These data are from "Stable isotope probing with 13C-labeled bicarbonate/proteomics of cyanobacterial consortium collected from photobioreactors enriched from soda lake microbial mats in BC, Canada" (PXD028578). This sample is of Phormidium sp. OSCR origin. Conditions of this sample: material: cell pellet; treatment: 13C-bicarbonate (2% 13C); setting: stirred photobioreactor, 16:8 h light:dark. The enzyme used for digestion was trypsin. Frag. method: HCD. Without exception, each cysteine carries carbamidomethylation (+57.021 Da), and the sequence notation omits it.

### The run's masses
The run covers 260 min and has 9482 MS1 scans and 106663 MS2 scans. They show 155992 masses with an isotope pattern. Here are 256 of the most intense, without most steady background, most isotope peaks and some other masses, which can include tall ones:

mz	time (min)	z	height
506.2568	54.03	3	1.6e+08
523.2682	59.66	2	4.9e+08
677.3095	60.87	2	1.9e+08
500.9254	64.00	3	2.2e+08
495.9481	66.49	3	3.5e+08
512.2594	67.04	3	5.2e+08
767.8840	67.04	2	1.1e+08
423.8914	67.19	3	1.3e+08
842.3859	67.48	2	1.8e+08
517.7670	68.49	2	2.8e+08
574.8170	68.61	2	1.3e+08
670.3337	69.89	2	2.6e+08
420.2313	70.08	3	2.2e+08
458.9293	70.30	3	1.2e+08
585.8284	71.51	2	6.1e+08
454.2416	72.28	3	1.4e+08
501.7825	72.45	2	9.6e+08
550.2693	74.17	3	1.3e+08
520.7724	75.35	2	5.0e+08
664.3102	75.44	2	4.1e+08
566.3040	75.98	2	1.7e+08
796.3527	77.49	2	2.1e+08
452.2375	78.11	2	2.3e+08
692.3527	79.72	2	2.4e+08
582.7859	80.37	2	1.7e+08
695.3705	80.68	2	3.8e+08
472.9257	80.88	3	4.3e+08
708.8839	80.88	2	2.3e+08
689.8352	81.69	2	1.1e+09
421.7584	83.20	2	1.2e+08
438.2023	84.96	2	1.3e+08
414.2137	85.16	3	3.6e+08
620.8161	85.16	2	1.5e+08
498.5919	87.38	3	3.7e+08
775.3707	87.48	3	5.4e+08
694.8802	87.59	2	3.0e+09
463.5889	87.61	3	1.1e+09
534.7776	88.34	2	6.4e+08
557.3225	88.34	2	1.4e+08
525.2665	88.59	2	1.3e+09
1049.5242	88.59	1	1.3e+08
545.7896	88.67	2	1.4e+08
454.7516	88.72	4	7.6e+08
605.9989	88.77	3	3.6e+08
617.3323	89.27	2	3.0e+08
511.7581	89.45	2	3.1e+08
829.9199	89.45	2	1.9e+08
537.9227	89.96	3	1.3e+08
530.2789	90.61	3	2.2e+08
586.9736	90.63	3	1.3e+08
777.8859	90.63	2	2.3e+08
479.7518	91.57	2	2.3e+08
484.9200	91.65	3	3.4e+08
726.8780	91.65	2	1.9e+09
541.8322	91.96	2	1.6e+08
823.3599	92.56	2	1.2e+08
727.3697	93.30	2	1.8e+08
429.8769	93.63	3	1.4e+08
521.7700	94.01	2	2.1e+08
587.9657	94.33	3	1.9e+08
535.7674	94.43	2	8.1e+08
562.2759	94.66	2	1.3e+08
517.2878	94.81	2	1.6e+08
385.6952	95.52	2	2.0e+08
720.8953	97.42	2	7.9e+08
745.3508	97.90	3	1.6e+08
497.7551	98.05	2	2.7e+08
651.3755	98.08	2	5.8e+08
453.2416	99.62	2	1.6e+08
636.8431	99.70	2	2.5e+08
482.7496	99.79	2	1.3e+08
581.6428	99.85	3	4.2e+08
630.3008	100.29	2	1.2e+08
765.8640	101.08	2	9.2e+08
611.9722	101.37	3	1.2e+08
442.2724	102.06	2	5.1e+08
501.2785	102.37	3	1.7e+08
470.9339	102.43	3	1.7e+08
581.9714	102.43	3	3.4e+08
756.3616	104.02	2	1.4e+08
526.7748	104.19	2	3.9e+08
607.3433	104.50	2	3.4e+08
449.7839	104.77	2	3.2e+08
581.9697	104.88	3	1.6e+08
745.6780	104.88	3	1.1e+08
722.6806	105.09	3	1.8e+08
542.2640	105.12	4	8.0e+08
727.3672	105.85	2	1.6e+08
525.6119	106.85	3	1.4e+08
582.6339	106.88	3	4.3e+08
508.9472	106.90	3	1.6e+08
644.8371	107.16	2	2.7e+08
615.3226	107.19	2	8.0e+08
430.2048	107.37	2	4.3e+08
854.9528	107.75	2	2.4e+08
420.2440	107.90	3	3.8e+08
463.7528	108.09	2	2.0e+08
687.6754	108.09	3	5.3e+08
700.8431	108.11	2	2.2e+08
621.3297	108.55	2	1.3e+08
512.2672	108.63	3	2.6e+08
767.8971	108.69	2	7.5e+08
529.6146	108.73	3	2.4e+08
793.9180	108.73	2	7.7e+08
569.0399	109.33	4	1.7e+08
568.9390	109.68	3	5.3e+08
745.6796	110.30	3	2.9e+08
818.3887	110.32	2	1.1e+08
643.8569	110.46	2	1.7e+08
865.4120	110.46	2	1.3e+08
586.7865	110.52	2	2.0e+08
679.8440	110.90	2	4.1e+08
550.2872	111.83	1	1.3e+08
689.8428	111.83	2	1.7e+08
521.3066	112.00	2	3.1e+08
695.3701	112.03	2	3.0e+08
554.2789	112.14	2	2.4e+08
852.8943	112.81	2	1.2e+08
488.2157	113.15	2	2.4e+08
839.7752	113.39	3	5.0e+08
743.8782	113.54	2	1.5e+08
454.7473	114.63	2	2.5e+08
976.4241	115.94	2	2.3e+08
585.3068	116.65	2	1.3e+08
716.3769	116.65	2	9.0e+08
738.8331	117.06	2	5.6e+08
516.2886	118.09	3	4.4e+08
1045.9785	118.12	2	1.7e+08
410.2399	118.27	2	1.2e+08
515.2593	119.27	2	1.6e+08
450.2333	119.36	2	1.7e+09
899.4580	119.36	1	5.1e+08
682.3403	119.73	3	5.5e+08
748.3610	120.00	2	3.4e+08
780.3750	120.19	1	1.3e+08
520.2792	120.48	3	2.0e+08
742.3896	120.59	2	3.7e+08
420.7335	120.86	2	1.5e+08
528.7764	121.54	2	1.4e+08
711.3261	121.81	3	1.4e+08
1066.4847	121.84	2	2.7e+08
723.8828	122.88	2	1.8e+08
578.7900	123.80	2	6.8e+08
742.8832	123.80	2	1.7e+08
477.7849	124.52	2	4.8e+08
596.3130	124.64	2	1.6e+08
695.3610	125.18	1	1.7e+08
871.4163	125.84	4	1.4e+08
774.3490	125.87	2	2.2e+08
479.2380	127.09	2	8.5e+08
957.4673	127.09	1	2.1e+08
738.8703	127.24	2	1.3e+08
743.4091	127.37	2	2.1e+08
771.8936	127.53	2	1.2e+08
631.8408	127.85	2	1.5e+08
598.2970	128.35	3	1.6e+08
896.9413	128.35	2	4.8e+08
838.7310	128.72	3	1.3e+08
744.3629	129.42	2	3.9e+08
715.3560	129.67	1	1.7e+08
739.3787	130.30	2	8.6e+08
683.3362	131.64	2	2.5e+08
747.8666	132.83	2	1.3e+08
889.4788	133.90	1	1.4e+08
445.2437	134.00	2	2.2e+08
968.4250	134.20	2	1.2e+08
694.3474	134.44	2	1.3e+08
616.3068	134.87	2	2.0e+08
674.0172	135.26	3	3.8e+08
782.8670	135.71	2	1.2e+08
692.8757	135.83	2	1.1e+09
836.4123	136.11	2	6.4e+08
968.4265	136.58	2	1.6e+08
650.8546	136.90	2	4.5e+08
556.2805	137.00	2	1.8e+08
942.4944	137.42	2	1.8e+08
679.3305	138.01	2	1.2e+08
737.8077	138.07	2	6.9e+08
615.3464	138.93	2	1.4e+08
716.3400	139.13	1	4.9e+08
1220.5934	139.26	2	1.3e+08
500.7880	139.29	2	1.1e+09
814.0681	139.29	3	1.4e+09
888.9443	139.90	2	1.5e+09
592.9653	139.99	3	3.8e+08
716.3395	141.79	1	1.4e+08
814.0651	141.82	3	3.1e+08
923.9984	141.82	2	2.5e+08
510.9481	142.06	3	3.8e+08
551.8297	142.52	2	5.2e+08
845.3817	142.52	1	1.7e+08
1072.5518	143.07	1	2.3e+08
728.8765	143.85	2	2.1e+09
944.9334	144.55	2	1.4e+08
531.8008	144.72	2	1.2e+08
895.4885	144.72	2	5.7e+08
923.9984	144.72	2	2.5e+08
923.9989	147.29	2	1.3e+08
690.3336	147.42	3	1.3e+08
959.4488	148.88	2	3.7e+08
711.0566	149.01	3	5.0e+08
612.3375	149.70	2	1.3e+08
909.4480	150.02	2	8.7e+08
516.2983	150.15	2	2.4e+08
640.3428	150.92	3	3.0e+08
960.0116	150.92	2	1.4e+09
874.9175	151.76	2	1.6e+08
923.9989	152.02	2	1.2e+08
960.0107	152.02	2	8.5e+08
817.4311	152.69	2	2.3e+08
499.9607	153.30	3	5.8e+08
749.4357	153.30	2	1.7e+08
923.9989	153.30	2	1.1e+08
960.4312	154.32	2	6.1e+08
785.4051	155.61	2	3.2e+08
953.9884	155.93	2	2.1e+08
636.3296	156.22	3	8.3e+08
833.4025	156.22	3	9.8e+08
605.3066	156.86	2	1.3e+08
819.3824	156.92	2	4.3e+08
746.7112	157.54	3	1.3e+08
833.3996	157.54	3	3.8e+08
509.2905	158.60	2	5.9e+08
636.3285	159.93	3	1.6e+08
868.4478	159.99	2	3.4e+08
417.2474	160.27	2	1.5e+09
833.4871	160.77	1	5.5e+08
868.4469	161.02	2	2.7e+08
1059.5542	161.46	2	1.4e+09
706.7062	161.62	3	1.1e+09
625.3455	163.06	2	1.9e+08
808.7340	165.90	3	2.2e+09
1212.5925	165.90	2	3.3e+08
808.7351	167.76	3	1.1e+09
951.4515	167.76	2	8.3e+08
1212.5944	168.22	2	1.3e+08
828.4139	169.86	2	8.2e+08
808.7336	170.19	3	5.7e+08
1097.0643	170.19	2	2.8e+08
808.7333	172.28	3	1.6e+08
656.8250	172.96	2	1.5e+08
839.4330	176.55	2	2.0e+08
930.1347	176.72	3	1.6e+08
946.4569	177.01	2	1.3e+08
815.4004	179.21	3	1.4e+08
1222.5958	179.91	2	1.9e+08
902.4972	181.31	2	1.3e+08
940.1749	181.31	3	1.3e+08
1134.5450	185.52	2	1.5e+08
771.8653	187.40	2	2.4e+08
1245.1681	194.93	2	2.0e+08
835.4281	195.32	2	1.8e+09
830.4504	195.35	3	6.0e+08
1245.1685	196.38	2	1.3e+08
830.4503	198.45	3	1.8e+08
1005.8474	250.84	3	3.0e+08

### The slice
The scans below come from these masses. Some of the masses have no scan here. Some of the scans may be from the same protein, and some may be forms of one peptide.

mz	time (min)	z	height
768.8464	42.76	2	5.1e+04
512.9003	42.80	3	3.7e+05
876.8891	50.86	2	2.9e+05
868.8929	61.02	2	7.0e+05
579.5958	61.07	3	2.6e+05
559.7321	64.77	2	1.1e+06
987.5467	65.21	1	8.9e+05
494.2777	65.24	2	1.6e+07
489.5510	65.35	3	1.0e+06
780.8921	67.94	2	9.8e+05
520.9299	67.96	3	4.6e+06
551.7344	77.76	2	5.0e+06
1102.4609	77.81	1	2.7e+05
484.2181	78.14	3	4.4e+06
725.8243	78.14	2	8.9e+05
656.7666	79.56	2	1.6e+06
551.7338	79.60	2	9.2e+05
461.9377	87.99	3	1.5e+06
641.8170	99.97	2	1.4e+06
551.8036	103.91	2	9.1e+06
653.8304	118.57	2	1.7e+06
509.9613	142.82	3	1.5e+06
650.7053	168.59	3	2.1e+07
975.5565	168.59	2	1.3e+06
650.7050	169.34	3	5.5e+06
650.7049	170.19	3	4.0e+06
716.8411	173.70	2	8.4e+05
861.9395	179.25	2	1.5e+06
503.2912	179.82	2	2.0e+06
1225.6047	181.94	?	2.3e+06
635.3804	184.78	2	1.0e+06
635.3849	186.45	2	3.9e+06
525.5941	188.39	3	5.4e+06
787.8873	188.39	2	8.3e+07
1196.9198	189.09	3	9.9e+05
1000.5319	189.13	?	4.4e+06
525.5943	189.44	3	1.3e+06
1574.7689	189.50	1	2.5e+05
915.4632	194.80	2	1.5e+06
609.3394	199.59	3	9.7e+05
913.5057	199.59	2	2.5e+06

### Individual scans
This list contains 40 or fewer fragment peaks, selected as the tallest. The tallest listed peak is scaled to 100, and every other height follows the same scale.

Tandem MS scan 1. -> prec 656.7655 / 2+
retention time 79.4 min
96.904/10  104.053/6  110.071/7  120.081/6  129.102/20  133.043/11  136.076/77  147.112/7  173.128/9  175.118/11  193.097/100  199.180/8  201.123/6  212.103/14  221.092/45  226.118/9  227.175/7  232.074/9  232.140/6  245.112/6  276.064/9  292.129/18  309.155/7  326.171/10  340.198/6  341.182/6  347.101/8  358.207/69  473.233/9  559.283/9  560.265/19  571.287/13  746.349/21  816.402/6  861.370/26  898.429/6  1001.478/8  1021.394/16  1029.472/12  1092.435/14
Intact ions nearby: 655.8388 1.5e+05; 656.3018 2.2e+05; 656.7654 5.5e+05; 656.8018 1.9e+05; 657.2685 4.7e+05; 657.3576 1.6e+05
Assigned peaks: y1 at 147.112, y3 at 358.207, y4 at 473.233, y5 at 560.265, y6 at 746.349, y7 at 861.370, y8 at 1021.394, y9 at 1092.435, b2 at 221.092, b3 at 292.129, y1-H2O at 129.102, y3-H2O at 340.198, y3-NH3 at 341.182, a2 at 193.097, int PN at 212.103, int AC at 232.074, int CD at 276.064, int ACD at 347.101, imm(C(cam)) at 133.043, imm(Y) at 136.076
Suggested sequence: GYACDWSDPNK
How sure: very strong, 99%

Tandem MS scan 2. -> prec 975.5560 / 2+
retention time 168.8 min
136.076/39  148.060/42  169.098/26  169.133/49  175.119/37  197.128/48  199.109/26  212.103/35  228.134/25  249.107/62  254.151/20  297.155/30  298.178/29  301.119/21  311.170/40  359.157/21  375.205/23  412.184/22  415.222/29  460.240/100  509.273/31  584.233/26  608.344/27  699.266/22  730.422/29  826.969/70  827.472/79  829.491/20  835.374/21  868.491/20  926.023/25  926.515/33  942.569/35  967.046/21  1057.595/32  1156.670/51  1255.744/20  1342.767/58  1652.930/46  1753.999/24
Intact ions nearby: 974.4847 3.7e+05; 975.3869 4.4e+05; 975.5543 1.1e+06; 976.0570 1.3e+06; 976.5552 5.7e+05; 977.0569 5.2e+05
Assigned peaks: y6 at 730.422, y7 at 829.491, y8 at 942.569, y9 at 1057.595, y10 at 1156.670, y11 at 1255.744, y12 at 1342.767, y15 at 1652.930, y15^2+ at 826.969, y16 at 1753.999, y17^2+ at 926.023, b2 at 197.128, b3 at 298.178, b5 at 509.273, b6 at 608.344, y3-NH3 at 415.222, y16-H2O^2+ at 868.491, a2 at 169.133, prec-NH3^2+ at 967.046, int PT at 199.109, int PN at 212.103, int QV at 228.134, int PNV at 311.170, y15^2+ isotope at 827.472
Suggested sequence: VPTPNVSVVDLVAQVERK
How sure: very strong, 99%

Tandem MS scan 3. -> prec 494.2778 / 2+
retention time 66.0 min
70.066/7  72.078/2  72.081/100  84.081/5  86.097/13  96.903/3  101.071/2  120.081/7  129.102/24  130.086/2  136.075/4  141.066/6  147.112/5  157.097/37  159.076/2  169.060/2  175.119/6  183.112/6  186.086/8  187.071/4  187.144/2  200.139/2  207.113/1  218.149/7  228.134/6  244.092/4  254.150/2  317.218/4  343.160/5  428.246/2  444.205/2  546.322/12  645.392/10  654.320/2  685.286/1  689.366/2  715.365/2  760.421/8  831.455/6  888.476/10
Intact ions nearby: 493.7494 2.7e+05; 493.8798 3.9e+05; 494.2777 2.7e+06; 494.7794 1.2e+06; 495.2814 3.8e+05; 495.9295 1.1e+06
Assigned peaks: y1 at 147.112, y2 at 218.149, y3 at 317.218, y5 at 546.322, y6 at 645.392, y7 at 760.421, y8 at 831.455, y9 at 888.476, b2 at 157.097, b3 at 228.134, b4 at 343.160, y1-NH3 at 130.086, y4-NH3 at 428.246, a2 at 129.102, a3 at 200.139, int AD-CO at 159.076, int AD at 187.071, int GAD at 244.092, int DVTQ at 444.205, imm(V) at 72.081, imm(K-NH3) at 84.081, imm(Q) at 101.071
Suggested sequence: VGADVTQVAK
How sure: very strong, 99%

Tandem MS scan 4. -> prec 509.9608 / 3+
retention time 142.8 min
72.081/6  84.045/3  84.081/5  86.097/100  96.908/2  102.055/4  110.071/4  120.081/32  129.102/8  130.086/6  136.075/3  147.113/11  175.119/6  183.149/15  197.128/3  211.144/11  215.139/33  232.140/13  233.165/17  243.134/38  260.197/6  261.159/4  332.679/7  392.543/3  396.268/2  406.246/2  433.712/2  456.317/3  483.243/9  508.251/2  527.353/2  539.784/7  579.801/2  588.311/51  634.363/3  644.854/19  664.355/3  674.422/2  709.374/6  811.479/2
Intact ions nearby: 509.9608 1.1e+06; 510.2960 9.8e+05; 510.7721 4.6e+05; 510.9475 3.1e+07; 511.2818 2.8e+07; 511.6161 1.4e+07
Assigned peaks: y1 at 147.113, y2 at 260.197, y4 at 456.317, y5 at 527.353, y6 at 674.422, y7 at 811.479, y7^2+ at 406.246, y12^2+ at 634.363, b2 at 261.159, y1-H2O at 129.102, y1-NH3 at 130.086, a2 at 233.165, int PV at 197.128, imm(V) at 72.081, imm(K-NH3) at 84.081, imm(L/I) at 86.097, imm(H) at 110.071, imm(F) at 120.081
Suggested sequence: LFANTGIHFAPVIK
How sure: very strong, 99%

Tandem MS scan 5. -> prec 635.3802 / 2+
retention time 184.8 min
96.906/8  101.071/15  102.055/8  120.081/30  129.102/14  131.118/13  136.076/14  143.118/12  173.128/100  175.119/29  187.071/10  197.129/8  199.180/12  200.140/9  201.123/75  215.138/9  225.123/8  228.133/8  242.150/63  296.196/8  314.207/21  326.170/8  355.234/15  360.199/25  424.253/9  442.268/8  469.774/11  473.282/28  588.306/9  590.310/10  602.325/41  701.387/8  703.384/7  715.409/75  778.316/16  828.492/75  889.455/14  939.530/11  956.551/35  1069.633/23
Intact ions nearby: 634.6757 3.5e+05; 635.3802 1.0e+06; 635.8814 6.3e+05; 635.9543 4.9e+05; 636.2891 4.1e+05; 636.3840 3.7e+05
Assigned peaks: y1 at 175.119, y3 at 360.199, y4 at 473.282, y5 at 602.325, y6 at 715.409, y7 at 828.492, y8 at 956.551, y9 at 1069.633, b2 at 201.123, b3 at 314.207, b4 at 442.268, y8-NH3 at 939.530, y8-H2O^2+ at 469.774, b3-H2O at 296.196, b4-H2O at 424.253, a2 at 173.128, int LQ at 242.150, int ILQ at 355.234, imm(Q) at 101.071, imm(E) at 102.055
Suggested sequence: SILQLIELGQR
How sure: very strong, 99%

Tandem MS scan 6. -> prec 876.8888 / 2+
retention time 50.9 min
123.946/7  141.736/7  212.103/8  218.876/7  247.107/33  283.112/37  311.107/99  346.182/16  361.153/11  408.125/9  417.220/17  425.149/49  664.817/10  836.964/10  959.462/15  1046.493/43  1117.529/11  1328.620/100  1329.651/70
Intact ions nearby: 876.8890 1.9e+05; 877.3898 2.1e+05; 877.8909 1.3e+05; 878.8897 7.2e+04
Assigned peaks: y3 at 346.182, y4 at 417.220, y10 at 959.462, y11 at 1046.493, y12 at 1117.529, y14 at 1328.620, y14^2+ at 664.817, b2 at 311.107, b3 at 425.149, b2-CH4SO at 247.107, b3-NH3 at 408.125, a2 at 283.112, int NP at 212.103
Suggested sequence: M(+15.99)YNPNASGGNNTVAGNR
How sure: strong, 90%

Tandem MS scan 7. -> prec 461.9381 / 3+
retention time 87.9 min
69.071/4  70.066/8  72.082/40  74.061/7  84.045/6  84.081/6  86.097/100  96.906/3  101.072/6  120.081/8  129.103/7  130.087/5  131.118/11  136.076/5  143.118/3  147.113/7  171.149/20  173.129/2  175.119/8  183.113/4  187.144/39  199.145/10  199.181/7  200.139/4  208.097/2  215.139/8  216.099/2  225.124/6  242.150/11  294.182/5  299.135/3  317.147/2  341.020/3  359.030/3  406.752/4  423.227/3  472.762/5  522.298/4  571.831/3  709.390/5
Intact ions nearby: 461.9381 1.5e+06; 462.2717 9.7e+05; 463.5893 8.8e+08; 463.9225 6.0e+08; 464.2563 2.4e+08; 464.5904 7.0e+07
Assigned peaks: y1 at 147.113, y1^2+ at 74.061, y7^2+ at 423.227, y8^2+ at 472.762, y9^2+ at 522.298, y10^2+ at 571.831, b2 at 242.150, y1-H2O at 129.103, y1-NH3 at 130.087, b2-NH3 at 225.124, int VV-CO at 171.149, int VV at 199.145, imm(V) at 72.082, imm(E-H2O) at 84.045, imm(K-NH3) at 84.081, imm(L/I) at 86.097, imm(Q) at 101.072
Suggested sequence: IQVVVNELRGEK
How sure: strong, 90%

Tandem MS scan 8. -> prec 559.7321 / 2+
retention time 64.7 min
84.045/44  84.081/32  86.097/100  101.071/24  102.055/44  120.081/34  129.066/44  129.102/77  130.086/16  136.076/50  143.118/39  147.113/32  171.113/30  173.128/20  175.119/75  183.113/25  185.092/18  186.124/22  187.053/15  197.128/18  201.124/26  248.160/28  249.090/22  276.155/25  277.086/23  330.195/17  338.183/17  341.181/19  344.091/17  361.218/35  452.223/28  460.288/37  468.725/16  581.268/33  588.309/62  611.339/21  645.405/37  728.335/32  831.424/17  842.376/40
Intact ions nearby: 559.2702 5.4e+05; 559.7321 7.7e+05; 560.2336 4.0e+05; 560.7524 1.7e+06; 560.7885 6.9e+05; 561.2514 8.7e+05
Assigned peaks: y1 at 175.119, y2 at 338.183, y3 at 452.223, y4 at 581.268, y5 at 728.335, y6 at 842.376, b2 at 277.086, a2 at 249.090, imm(E-H2O) at 84.045, imm(E) at 102.055, imm(F) at 120.081, imm(Y) at 136.076
Suggested sequence: M(+15.99)ENFENYR
How sure: very strong, 99%

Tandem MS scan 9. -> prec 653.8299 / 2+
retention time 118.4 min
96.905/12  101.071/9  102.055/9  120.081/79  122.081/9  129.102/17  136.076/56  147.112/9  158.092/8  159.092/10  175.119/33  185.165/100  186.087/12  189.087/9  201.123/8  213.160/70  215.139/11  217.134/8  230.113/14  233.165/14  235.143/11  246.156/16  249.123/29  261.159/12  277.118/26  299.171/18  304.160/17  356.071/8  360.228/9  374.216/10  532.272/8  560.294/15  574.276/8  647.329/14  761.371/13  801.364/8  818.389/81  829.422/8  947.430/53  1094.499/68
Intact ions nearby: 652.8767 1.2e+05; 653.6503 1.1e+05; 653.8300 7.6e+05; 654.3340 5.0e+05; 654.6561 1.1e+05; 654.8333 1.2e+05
Assigned peaks: y1 at 175.119, y2 at 246.156, y3 at 374.216, y4 at 560.294, y5 at 647.329, y6 at 761.371, y7 at 818.389, y8 at 947.430, y9 at 1094.499, b2 at 213.160, b3 at 360.228, y1-NH3 at 158.092, y7-NH3 at 801.364, a2 at 185.165, int LF-CO at 233.165, int FE-CO at 249.123, int LF at 261.159, int FE at 277.118, imm(Q) at 101.071, imm(E) at 102.055, imm(F) at 120.081, imm(W) at 159.092
Suggested sequence: VLFEGNSWQAR
How sure: very strong, 99%

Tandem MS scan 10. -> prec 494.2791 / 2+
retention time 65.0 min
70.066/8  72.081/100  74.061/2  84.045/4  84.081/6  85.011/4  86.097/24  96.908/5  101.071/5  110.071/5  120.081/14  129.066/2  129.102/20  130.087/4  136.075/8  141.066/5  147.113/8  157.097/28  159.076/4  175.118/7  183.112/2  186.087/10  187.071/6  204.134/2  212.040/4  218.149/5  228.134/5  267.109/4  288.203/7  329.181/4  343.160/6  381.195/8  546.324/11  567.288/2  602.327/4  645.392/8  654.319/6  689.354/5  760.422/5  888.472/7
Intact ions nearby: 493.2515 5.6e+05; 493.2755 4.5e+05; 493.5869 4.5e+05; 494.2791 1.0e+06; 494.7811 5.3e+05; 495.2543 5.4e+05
The same precursor as scan 3. Shared peaks include scan 3's b3, b4, y1, y2, y5, y6, y7 and y9.
Assigned peaks: y1 at 147.113, y2 at 218.149, y5 at 546.324, y6 at 645.392, y7 at 760.422, y9 at 888.472, b2 at 157.097, b3 at 228.134, b4 at 343.160, y1-NH3 at 130.087, a2 at 129.102, int GA at 129.066, int AD-CO at 159.076, int AD at 187.071, int VTQ at 329.181, imm(V) at 72.081, imm(T) at 74.061, imm(Q-NH3) at 84.045, imm(K-NH3) at 84.081, imm(Q) at 101.071
Suggested sequence: VGADVTQVAK
How sure: very strong, 99%

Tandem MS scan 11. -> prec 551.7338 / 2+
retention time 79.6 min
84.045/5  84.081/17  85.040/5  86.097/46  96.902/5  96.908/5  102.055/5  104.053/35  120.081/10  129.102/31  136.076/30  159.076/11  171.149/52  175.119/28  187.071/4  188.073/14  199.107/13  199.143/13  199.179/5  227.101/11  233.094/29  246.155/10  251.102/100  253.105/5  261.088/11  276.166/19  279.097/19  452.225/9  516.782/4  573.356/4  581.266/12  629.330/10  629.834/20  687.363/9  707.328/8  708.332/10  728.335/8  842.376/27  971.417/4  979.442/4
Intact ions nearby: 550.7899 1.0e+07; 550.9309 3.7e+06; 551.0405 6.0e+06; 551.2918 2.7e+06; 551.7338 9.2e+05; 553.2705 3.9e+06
Relative to scan 8, this peptide measures about 16.00 Da lighter. The peaks in common include that scan's y1, y3, y4, y5 and y6. Shifted by that mass: scan 8's b2 to 261.088.
Assigned peaks: y1 at 175.119, y3 at 452.225, y4 at 581.266, y5 at 728.335, y6 at 842.376, y7 at 971.417, b2 at 261.088, a2 at 233.094, imm(E-H2O) at 84.045, imm(E) at 102.055, imm(M) at 104.053, imm(F) at 120.081, imm(Y) at 136.076
Suggested sequence: MENFENYR
How sure: very strong, 99%

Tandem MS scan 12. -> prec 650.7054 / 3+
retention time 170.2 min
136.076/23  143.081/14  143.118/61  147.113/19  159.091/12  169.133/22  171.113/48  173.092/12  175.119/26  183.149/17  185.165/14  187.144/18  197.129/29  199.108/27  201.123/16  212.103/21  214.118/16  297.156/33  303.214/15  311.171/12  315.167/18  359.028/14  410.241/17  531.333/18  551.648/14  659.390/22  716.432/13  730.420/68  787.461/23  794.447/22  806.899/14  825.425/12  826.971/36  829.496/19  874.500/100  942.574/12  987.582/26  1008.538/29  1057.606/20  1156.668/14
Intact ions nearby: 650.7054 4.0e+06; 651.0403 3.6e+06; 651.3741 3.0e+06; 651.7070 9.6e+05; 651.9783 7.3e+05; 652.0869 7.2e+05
Same neutral mass as scan 2, in a different charge state. Shared peaks include that scan's b2, y6, y7, y8, y9, y10 and y15^2+.
Assigned peaks: y1 at 147.113, y2 at 303.214, y4 at 531.333, y5 at 659.390, y6 at 730.420, y7 at 829.496, y8 at 942.574, y9 at 1057.606, y10 at 1156.668, y15^2+ at 826.971, y15^3+ at 551.648, b2 at 197.129, b8 at 794.447, b10 at 1008.538, a2 at 169.133, int PNV at 311.171
Suggested sequence: VPTPNVSVVDLVAQVERK
How sure: very strong, 99%
Likely co-fragmented peptide: AAATISANAATIVK, charge 2, m/z 651.37; its peaks: b2 at 143.081, b3 at 214.118, b4 at 315.167, y7 at 716.432, y9 at 874.500, y10 at 987.582

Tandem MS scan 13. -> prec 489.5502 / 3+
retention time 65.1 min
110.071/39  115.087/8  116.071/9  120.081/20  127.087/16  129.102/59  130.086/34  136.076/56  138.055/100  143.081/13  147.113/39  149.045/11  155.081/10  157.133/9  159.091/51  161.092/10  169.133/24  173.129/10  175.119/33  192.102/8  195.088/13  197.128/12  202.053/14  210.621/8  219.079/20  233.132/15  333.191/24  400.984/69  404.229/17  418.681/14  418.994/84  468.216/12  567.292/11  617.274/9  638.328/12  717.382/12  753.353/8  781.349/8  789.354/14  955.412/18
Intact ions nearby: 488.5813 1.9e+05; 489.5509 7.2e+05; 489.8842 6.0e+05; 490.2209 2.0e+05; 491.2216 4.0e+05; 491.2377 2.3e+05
Assigned peaks: y1 at 147.113, y2 at 333.191, y3 at 404.229, y4 at 567.292, y5 at 638.328, y6 at 753.353, y8 at 955.412, b2 at 219.079, y1-H2O at 129.102, y1-NH3 at 130.086, b2-CH4SO at 155.081, prec-CH4SO^3+ at 468.216, imm(H) at 110.071, imm(Y) at 136.076, imm(W) at 159.091
Suggested sequence: AM(+15.99)VGHSDDAYAWK
How sure: very strong, 99%

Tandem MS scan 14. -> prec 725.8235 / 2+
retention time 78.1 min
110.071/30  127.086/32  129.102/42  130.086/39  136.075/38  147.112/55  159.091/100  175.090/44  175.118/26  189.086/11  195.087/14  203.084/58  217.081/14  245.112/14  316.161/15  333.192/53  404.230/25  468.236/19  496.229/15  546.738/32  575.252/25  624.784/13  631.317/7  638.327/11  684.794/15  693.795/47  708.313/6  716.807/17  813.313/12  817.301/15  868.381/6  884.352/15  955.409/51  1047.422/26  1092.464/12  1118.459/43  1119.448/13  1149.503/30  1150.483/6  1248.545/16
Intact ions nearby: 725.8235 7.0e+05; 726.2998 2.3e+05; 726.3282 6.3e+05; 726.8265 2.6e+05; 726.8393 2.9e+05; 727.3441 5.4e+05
Against scan 13, this peptide measures about 16.00 Da lighter. The peaks in common include scan 13's y1, y2, y3, y5 and y8. Shifted by that mass: scan 13's b2 to 203.084.
Assigned peaks: y1 at 147.112, y2 at 333.192, y3 at 404.230, y5 at 638.327, y7 at 868.381, y8 at 955.409, y9 at 1092.464, y9^2+ at 546.738, y10 at 1149.503, y10^2+ at 575.252, y11 at 1248.545, y11^2+ at 624.784, b2 at 203.084, b5 at 496.229, b8 at 813.313, b9 at 884.352, b10 at 1047.422, b11 at 1118.459, y1-H2O at 129.102, y1-NH3 at 130.086, y2-NH3 at 316.161, a2 at 175.090, a5 at 468.236, prec-H2O^2+ at 716.807, int GH at 195.087, imm(H) at 110.071, imm(Y) at 136.075, imm(W) at 159.091
Suggested sequence: AMVGHSDDAYAWK
How sure: very strong, 99%

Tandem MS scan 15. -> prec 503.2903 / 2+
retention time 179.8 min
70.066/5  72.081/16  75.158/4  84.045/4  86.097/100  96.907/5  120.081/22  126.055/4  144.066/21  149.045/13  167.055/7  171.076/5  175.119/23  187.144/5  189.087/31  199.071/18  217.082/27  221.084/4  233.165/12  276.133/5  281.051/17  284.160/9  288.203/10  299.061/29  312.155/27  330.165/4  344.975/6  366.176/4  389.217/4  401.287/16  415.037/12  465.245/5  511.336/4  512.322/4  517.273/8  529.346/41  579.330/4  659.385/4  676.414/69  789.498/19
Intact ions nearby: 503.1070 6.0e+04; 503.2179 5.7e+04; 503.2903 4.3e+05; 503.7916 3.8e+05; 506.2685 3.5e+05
Assigned peaks: no assignments
Suggested sequence: not identified

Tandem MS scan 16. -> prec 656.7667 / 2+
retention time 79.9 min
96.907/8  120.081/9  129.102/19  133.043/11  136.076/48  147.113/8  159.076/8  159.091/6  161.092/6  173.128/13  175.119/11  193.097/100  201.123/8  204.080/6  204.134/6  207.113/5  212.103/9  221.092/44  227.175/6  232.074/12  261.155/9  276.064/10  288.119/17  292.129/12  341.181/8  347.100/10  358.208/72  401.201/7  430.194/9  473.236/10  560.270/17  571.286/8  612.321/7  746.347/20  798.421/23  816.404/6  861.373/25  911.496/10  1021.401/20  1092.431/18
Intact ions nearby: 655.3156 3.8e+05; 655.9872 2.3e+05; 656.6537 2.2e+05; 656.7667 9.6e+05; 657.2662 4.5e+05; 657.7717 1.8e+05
The same precursor as scan 1. Recurring here: scan 1's y1, y3, y4, y5, y6, y7, y8 and y9.
Assigned peaks: y1 at 147.113, y2 at 261.155, y3 at 358.208, y4 at 473.236, y5 at 560.270, y6 at 746.347, y7 at 861.373, y8 at 1021.401, y9 at 1092.431, b2 at 221.092, b3 at 292.129, y1-H2O at 129.102, y3-NH3 at 341.181, a2 at 193.097, int AC-CO at 204.080, int PN at 212.103, int AC at 232.074, int CD at 276.064, int ACD at 347.100, imm(C(cam)) at 133.043, imm(Y) at 136.076, imm(W) at 159.091
Suggested sequence: GYACDWSDPNK
How sure: very strong, 99%

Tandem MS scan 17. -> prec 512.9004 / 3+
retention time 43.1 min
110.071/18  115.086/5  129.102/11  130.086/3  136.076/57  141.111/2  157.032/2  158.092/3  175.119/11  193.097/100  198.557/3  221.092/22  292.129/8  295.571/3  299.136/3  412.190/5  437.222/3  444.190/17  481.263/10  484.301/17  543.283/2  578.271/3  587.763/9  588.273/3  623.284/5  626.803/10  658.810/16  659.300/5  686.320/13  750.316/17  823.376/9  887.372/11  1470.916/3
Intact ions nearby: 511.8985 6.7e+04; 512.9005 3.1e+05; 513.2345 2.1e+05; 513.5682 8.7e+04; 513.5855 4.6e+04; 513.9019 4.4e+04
Assigned peaks: y1 at 175.119, y4 at 578.271, y6 at 750.316, y7 at 887.372, y7^2+ at 444.190, y10^2+ at 587.763, y11^2+ at 623.284, y12^2+ at 658.810, b2 at 221.092, b3 at 292.129, y1-NH3 at 158.092, y6-CH4SO at 686.320, y7-CH4SO at 823.376, y7-CH4SO^2+ at 412.190, y12-CH4SO^2+ at 626.803, a2 at 193.097, imm(H) at 110.071, imm(Y) at 136.076
Suggested sequence: GYAASSLHGDM(+15.99)QQR
How sure: very strong, 99%

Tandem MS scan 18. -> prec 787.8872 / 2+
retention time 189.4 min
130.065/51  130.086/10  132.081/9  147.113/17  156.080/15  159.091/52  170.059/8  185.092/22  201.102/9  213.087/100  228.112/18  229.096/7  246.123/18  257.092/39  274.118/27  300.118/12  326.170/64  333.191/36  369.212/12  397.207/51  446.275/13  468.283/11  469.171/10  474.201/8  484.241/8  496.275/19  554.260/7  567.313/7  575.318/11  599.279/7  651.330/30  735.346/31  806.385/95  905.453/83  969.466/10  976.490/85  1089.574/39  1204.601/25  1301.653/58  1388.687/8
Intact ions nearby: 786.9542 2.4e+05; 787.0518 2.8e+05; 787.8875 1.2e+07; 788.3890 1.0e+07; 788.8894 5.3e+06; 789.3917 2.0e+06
Assigned peaks: y1 at 147.113, y2 at 333.191, y3 at 446.275, y4 at 575.318, y5 at 735.346, y6 at 806.385, y7 at 905.453, y8 at 976.490, y9 at 1089.574, y10 at 1204.601, y11 at 1301.653, y11^2+ at 651.330, y12 at 1388.687, b2 at 274.118, b5 at 599.279, y1-NH3 at 130.086, a2 at 246.123, int SP at 185.092, int PD at 213.087, int SPD at 300.118, int PDL at 326.170, int PDLA at 397.207, int ACEL at 474.201, int PDLAV at 496.275, int PDLAVA at 567.313, imm(W) at 159.091
Suggested sequence: WSPDLAVACELWK
How sure: very strong, 99%

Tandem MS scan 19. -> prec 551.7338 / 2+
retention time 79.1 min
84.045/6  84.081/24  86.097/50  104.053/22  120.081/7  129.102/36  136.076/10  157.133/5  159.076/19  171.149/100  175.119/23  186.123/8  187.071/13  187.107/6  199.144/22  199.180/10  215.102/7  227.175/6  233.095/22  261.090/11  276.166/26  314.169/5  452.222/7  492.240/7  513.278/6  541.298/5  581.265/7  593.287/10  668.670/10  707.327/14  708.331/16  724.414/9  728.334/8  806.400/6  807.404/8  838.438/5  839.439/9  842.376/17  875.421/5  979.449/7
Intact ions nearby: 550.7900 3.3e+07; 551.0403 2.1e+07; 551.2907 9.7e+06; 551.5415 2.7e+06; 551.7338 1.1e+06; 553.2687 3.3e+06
Same precursor as scan 11. Shared peaks include scan 11's b2, y1, y3, y4, y5 and y6.
Assigned peaks: y1 at 175.119, y3 at 452.222, y4 at 581.265, y5 at 728.334, y6 at 842.376, b2 at 261.090, a2 at 233.095, imm(E-H2O) at 84.045, imm(M) at 104.053, imm(F) at 120.081, imm(Y) at 136.076
Suggested sequence: MENFENYR
How sure: very strong, 99%

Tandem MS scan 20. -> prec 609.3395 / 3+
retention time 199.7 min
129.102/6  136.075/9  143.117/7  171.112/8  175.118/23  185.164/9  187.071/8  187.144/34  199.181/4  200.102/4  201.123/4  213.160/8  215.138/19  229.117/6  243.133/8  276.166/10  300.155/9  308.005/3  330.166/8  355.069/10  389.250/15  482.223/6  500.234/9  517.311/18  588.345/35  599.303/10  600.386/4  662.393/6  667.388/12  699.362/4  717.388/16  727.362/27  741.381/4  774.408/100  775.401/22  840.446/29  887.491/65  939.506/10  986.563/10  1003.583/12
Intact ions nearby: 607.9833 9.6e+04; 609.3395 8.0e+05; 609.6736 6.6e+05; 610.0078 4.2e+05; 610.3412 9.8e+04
Assigned peaks: y1 at 175.118, y2 at 276.166, y3 at 389.250, y4 at 517.311, y5 at 588.345, y6 at 717.388, y7 at 774.408, y8 at 887.491, y9 at 986.563, b2 at 171.112, b7 at 741.381, b8 at 840.446, b9 at 939.506, a2 at 143.117, int VL-CO at 185.164, int GE at 187.071, int LT-CO at 187.144, int AQ at 200.102, int VE-CO at 201.123, int VL at 213.160, int LT at 215.138, int VE at 229.117, int LGE at 300.155
Suggested sequence: LGVEDVQVVLGEAQLTR
How sure: very strong, 99%

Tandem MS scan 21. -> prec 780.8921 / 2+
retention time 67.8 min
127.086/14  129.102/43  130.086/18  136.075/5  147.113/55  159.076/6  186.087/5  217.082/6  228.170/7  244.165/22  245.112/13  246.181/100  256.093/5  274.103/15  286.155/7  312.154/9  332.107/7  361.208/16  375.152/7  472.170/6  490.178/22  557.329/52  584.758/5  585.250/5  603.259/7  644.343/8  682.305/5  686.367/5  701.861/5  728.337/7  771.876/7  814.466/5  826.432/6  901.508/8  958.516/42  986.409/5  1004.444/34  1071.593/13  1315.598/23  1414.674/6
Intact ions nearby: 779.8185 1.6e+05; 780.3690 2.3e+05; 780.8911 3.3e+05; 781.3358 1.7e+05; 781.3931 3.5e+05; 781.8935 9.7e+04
Assigned peaks: y1 at 147.113, y2 at 246.181, y3 at 361.208, y5 at 557.329, y6 at 686.367, y7 at 814.466, y8 at 901.508, y9 at 958.516, y10 at 1071.593, y12^2+ at 644.343, y13^2+ at 701.861, b2 at 159.076, b3 at 274.103, b4 at 375.152, b5 at 490.178, b6 at 603.259, b10 at 1004.444, b13 at 1315.598, b14 at 1414.674, y1-H2O at 129.102, y1-NH3 at 130.086, y2-H2O at 228.170, b3-H2O at 256.093, b5-H2O at 472.170, b6-H2O at 585.250, prec-H2O^2+ at 771.876, int DT at 217.082, int PVD at 312.154, int DTD at 332.107
Suggested sequence: ASDTDLGSKEPVDVK
How sure: very strong, 99%

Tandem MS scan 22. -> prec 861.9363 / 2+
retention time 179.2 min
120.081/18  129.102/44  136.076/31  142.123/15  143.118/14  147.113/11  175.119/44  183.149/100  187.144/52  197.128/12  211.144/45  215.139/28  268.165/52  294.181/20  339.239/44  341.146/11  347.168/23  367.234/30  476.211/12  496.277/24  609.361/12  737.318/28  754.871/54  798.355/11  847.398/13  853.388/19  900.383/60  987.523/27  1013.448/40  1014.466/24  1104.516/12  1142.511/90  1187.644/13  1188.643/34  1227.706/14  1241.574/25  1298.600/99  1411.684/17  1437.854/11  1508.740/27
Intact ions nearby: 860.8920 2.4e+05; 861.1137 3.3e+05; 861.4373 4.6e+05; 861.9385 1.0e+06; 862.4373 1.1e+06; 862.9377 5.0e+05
Assigned peaks: y1 at 175.119, y3 at 347.168, y4 at 476.211, y6 at 737.318, y7 at 900.383, y9 at 1142.511, y10 at 1241.574, y11 at 1298.600, y12 at 1411.684, y13 at 1508.740, y13^2+ at 754.871, b2 at 215.139, b2-H2O at 197.128, b3-H2O at 294.181, a2 at 187.144, int PL-CO at 183.149, int PL at 211.144, int PLG at 268.165, int PLGV at 367.234, int PLGVE at 496.277, int PLGVEL at 609.361, imm(F) at 120.081, imm(Y) at 136.076
Suggested sequence: LTPLGVELYNFEGDR
How sure: very strong, 99%

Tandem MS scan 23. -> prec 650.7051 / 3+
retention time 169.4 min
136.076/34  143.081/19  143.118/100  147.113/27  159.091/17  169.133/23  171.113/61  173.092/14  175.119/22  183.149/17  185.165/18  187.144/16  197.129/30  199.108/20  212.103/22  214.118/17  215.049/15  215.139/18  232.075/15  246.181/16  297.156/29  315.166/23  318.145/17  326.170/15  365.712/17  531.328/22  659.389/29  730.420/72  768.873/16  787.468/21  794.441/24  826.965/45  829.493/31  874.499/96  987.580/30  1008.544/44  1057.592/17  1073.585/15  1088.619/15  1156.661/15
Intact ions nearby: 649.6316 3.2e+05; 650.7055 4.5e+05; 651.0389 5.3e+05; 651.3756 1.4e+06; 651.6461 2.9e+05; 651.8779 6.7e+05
Same precursor as scan 12. The peaks in common include scan 12's y1, y4, y5, y6, y7, y9, y10 and y15^2+.
Assigned peaks: y1 at 147.113, y4 at 531.328, y5 at 659.389, y6 at 730.420, y6^2+ at 365.712, y7 at 829.493, y9 at 1057.592, y10 at 1156.661, y15^2+ at 826.965, b2 at 197.129, b8 at 794.441, b10 at 1008.544, a2 at 169.133
Suggested sequence: VPTPNVSVVDLVAQVERK
How sure: very strong, 99%
Likely co-fragmented peptide: AAATISANAATIVK, charge 2, m/z 651.38; its peaks: b2 at 143.081, b3 at 214.118, y2 at 246.181, b4 at 315.166, y8 at 787.468, y9 at 874.499, y10 at 987.580

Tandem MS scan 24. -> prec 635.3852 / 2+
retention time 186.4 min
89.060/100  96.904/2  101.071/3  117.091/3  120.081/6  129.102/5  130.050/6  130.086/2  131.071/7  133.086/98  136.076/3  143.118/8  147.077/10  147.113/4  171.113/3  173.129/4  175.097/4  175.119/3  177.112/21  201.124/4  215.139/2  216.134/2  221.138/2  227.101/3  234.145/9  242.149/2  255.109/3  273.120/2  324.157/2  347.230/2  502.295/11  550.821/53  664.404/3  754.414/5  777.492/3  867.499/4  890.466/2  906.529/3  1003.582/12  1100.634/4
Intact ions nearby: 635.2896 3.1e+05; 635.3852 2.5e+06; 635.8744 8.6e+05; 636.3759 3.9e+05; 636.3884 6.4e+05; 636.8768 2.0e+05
Assigned peaks: y1 at 175.119, b2 at 201.124, a2 at 173.129, imm(Q) at 101.071
Suggested sequence: SILQLIELGQR
How sure: weak, 40%

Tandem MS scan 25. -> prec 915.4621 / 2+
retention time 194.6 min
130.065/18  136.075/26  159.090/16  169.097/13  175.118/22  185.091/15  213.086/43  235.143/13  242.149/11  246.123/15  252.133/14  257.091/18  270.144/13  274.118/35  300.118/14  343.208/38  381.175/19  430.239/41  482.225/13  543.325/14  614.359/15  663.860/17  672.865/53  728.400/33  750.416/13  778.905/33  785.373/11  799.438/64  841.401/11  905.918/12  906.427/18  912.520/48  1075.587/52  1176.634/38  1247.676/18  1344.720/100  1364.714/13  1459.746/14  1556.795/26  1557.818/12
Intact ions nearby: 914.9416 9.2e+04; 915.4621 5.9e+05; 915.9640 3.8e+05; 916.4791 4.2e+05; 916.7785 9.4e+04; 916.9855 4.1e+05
Assigned peaks: y1 at 175.118, y3 at 343.208, y4 at 430.239, y5 at 543.325, y6 at 614.359, y7 at 728.400, y8 at 799.438, y9 at 912.520, y10 at 1075.587, y11 at 1176.634, y12 at 1247.676, y13 at 1344.720, y13^2+ at 672.865, y14 at 1459.746, y15 at 1556.795, y15^2+ at 778.905, b2 at 274.118, y13-H2O^2+ at 663.860, a2 at 246.123, int PA at 169.097, int SP at 185.091, int PD at 213.086, int PAT-H2O at 252.133, int PAT at 270.144, int SPD at 300.118, int PDPA at 381.175, int PDPAT at 482.225, imm(Y) at 136.075, imm(W) at 159.090
Suggested sequence: WSPDPATYIANALSPAR
How sure: very strong, 99%

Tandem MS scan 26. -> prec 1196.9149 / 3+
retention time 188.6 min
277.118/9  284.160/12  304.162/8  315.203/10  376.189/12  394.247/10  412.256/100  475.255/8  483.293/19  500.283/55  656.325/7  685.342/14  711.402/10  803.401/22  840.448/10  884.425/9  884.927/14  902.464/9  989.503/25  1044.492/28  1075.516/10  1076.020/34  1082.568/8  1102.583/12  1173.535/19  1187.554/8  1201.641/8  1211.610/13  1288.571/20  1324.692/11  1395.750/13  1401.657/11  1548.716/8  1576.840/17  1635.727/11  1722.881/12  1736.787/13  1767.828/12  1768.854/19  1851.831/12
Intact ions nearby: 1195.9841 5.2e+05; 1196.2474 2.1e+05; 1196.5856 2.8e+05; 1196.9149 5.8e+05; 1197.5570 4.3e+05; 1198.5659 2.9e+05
Assigned peaks: y3 at 315.203, y4 at 412.256, y5 at 483.293, y7 at 711.402, y8 at 840.448, y10 at 1082.568, y11 at 1211.610, y12 at 1324.692, y13 at 1395.750, y30^2+ at 1548.716, y4-H2O at 394.247, y28-NH3^2+ at 1401.657
Suggested sequence: FDKVNYNGFSGSAGGVNTNNFALEELEEVAPPAK isolated at M+3
How sure: moderate, 70%
Close rivals: FDKVNYN(+0.98)GFSGSAGGVNTNNFALEELEEVAPPAK isolated at M+2 [very weak, 15%]
The 1 Da shift has two readings: isotope or deamidation.

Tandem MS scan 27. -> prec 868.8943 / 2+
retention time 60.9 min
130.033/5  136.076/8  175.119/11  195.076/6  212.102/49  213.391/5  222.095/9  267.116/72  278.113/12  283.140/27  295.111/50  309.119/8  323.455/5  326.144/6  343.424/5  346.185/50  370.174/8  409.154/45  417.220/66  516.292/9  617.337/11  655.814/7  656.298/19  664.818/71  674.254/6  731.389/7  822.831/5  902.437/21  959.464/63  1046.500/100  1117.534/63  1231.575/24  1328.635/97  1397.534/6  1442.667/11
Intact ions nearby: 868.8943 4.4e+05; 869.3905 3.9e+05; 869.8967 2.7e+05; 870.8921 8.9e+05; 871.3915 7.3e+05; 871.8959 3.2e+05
Relative to scan 6, this peptide measures about 15.99 Da lighter. The peaks in common include scan 6's y3, y4, y10, y11, y12, y14 and y14^2+. Shifted by that mass: scan 6's b2 to 295.111, b3 to 409.154.
Assigned peaks: y1 at 175.119, y3 at 346.185, y4 at 417.220, y5 at 516.292, y6 at 617.337, y9 at 902.437, y10 at 959.464, y11 at 1046.500, y12 at 1117.534, y13 at 1231.575, y14 at 1328.635, y14^2+ at 664.818, y15 at 1442.667, b2 at 295.111, b3 at 409.154, y14-H2O^2+ at 655.814, y14-NH3^2+ at 656.298, b6-NH3 at 674.254, a2 at 267.116, int NP at 212.102, int YN at 278.113, int PNA at 283.140, int NPN at 326.144, int PNAS at 370.174, imm(Y) at 136.076
Suggested sequence: MYNPNASGGNNTVAGNR
How sure: very strong, 99%

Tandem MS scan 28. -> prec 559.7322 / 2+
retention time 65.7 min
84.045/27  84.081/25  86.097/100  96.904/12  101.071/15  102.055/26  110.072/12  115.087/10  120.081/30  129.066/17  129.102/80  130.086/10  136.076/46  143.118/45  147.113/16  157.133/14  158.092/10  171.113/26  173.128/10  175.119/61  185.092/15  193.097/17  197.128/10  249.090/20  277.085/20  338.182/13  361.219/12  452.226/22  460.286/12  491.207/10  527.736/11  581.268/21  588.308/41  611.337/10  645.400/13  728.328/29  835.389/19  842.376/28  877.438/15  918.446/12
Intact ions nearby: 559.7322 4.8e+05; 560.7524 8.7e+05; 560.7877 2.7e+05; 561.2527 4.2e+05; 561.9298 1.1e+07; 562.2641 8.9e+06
Same precursor as scan 8. The peaks in common include scan 8's b2, y1, y2, y3, y4, y5 and y6.
Assigned peaks: y1 at 175.119, y2 at 338.182, y3 at 452.226, y4 at 581.268, y5 at 728.328, y6 at 842.376, b2 at 277.085, y1-NH3 at 158.092, a2 at 249.090, prec-CH4SO^2+ at 527.736, imm(E-H2O) at 84.045, imm(E) at 102.055, imm(F) at 120.081, imm(Y) at 136.076
Suggested sequence: M(+15.99)ENFENYR
How sure: very strong, 99%

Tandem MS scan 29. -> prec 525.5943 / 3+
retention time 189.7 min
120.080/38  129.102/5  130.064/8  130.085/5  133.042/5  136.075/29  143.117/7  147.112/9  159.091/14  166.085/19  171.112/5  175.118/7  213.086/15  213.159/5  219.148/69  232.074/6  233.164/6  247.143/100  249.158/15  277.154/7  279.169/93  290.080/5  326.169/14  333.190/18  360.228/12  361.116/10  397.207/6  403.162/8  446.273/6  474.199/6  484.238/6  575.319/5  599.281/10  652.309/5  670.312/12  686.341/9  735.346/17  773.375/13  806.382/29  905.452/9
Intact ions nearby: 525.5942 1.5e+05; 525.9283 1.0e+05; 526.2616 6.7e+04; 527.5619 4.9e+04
The same neutral mass as scan 18, in a different charge state and at about the same time. The peaks in common include that scan's b5, y1, y2, y3, y4, y5, y6 and y7.
Assigned peaks: y1 at 147.112, y2 at 333.190, y3 at 446.273, y4 at 575.319, y5 at 735.346, y6 at 806.382, y7 at 905.452, b5 at 599.281, b6 at 670.312, y1-H2O at 129.102, y1-NH3 at 130.085, b6-H2O at 652.309, int PDL at 326.169, int ACE at 361.116, int PDLA at 397.207, int CEL at 403.162, int ACEL at 474.199, imm(C(cam)) at 133.042, imm(W) at 159.091
Suggested sequence: WSPDLAVACELWK
How sure: very strong, 99%

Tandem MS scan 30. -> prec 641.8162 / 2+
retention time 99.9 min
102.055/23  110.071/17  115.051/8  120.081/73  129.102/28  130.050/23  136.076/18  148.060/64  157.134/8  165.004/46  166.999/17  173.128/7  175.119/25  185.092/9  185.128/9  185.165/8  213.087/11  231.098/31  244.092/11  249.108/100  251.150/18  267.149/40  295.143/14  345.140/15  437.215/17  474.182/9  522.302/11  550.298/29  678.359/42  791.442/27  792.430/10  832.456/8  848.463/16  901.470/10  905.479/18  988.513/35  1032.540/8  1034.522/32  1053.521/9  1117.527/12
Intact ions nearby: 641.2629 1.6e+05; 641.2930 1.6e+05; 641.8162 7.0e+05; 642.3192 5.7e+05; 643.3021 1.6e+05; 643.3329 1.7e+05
Assigned peaks: y1 at 148.060, y2 at 249.108, b2 at 185.128, b4 at 437.215, b5 at 550.298, b6 at 678.359, b7 at 791.442, b8 at 848.463, b9 at 905.479, b10 at 1034.522, y1-H2O at 130.050, y2-H2O at 231.098, y5-H2O at 474.182, a2 at 157.134, a5 at 522.302, int GG at 115.051, int GGE at 244.092, int HL at 251.150, int GGET at 345.140, imm(E) at 102.055, imm(H) at 110.071
Suggested sequence: IADHLQLGGETE
How sure: very strong, 99%

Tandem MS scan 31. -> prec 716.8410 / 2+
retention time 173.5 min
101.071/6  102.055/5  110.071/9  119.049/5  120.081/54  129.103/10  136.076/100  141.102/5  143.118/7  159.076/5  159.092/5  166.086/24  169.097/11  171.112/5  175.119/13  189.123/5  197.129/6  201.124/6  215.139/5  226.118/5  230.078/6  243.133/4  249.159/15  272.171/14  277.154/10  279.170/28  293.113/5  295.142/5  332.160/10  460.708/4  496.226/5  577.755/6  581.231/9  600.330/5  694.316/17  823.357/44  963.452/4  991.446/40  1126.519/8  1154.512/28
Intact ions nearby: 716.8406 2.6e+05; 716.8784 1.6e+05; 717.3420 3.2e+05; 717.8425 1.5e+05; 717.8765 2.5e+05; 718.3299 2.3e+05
Assigned peaks: y1 at 166.086, y2 at 279.170, b2 at 230.078, b5 at 581.231, b6 at 694.316, b7 at 823.357, b8^2+ at 460.708, b9 at 991.446, b9^2+ at 496.226, b10 at 1154.512, b10^2+ at 577.755, a9 at 963.452, a10 at 1126.519, int PA-CO at 141.102, int PA at 169.097, int LE-CO at 215.139, int LE at 243.133, int YL-CO at 249.159, int YL at 277.154, int PAY at 332.160, imm(E) at 102.055, imm(H) at 110.071, imm(F) at 120.081, imm(Y) at 136.076
Suggested sequence: NDVDHLEPAYLF
How sure: very strong, 99%

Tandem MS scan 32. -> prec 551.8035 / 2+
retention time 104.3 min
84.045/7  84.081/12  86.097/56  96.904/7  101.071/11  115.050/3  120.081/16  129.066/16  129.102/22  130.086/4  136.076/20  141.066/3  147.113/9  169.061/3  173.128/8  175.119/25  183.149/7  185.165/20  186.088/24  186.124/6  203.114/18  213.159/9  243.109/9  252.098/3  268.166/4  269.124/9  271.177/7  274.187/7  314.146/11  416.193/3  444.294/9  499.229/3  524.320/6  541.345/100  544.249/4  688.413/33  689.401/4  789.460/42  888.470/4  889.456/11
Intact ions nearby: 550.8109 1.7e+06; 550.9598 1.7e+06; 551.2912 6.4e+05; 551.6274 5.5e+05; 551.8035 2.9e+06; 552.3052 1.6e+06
Assigned peaks: y1 at 175.119, y2 at 274.187, y4 at 444.294, y5 at 541.345, y5^2+ at 271.177, y6 at 688.413, y7 at 789.460, b2 at 129.066, b3 at 186.088, b4 at 314.146, y5-NH3 at 524.320, b6-H2O at 544.249, a2 at 101.071, int GG at 115.050, int LV-CO at 185.165, int LV at 213.159, int GGQ at 243.109, int PGL at 268.166, imm(Q-NH3) at 84.045, imm(L/I) at 86.097, imm(F) at 120.081
Suggested sequence: AGGQTFPGLVR
How sure: very strong, 99%

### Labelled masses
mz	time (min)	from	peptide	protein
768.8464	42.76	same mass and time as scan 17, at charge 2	GYAASSLHGDM(+15.99)QQR	-
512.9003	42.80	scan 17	GYAASSLHGDM(+15.99)QQR	-
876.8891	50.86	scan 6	M(+15.99)YNPNASGGNNTVAGNR	-
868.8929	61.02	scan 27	MYNPNASGGNNTVAGNR	-
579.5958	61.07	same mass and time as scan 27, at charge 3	MYNPNASGGNNTVAGNR	-
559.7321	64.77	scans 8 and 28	M(+15.99)ENFENYR	-
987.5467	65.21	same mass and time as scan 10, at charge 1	VGADVTQVAK	-
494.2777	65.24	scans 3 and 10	VGADVTQVAK	-
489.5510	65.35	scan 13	AM(+15.99)VGHSDDAYAWK	-
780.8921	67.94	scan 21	ASDTDLGSKEPVDVK	-
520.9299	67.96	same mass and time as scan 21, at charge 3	ASDTDLGSKEPVDVK	-
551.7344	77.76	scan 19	MENFENYR	-
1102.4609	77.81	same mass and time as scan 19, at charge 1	MENFENYR	-
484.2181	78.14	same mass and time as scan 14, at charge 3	AMVGHSDDAYAWK	-
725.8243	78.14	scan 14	AMVGHSDDAYAWK	-
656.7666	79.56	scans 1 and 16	GYACDWSDPNK	-
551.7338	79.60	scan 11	MENFENYR	-
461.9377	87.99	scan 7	IQVVVNELRGEK	nusA
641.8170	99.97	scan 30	IADHLQLGGETE	-
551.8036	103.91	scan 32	AGGQTFPGLVR	-
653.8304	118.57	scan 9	VLFEGNSWQAR	-
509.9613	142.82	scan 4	LFANTGIHFAPVIK	-
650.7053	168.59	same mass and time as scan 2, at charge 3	VPTPNVSVVDLVAQVERK	-
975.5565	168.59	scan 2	VPTPNVSVVDLVAQVERK	-
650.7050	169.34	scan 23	VPTPNVSVVDLVAQVERK	-
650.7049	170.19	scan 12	VPTPNVSVVDLVAQVERK	-
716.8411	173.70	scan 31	NDVDHLEPAYLF	-
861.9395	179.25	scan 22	LTPLGVELYNFEGDR	-
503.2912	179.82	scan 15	not assigned	-
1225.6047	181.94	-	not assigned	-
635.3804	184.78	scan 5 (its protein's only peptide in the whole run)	SILQLIELGQR	Protein PatA (K9VKH8) (rests on one peptide)
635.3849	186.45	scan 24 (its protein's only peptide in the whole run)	SILQLIELGQR (only a guess)	Protein PatA (K9VKH8), if the peptide is right (rests on one peptide)
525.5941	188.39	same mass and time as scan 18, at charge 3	WSPDLAVACELWK	-
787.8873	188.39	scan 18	WSPDLAVACELWK	-
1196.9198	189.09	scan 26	FDKVNYNGFSGSAGGVNTNNFALEELEEVAPPAK isolated at M+3 (uncertain)	-
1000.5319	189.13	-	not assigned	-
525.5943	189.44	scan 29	WSPDLAVACELWK	-
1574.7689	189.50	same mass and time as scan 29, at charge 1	WSPDLAVACELWK	-
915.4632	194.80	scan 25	WSPDPATYIANALSPAR	nusA
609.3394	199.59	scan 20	LGVEDVQVVLGEAQLTR	-
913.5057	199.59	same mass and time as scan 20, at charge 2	LGVEDVQVVLGEAQLTR	-

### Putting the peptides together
- Scans 7 and 25: 2 peptides of Transcription termination/antitermination protein NusA (nusA, K9VQL0, Phormidium nigroviride). These scans cover residues 288-299 and 305-321 of its 429 residues.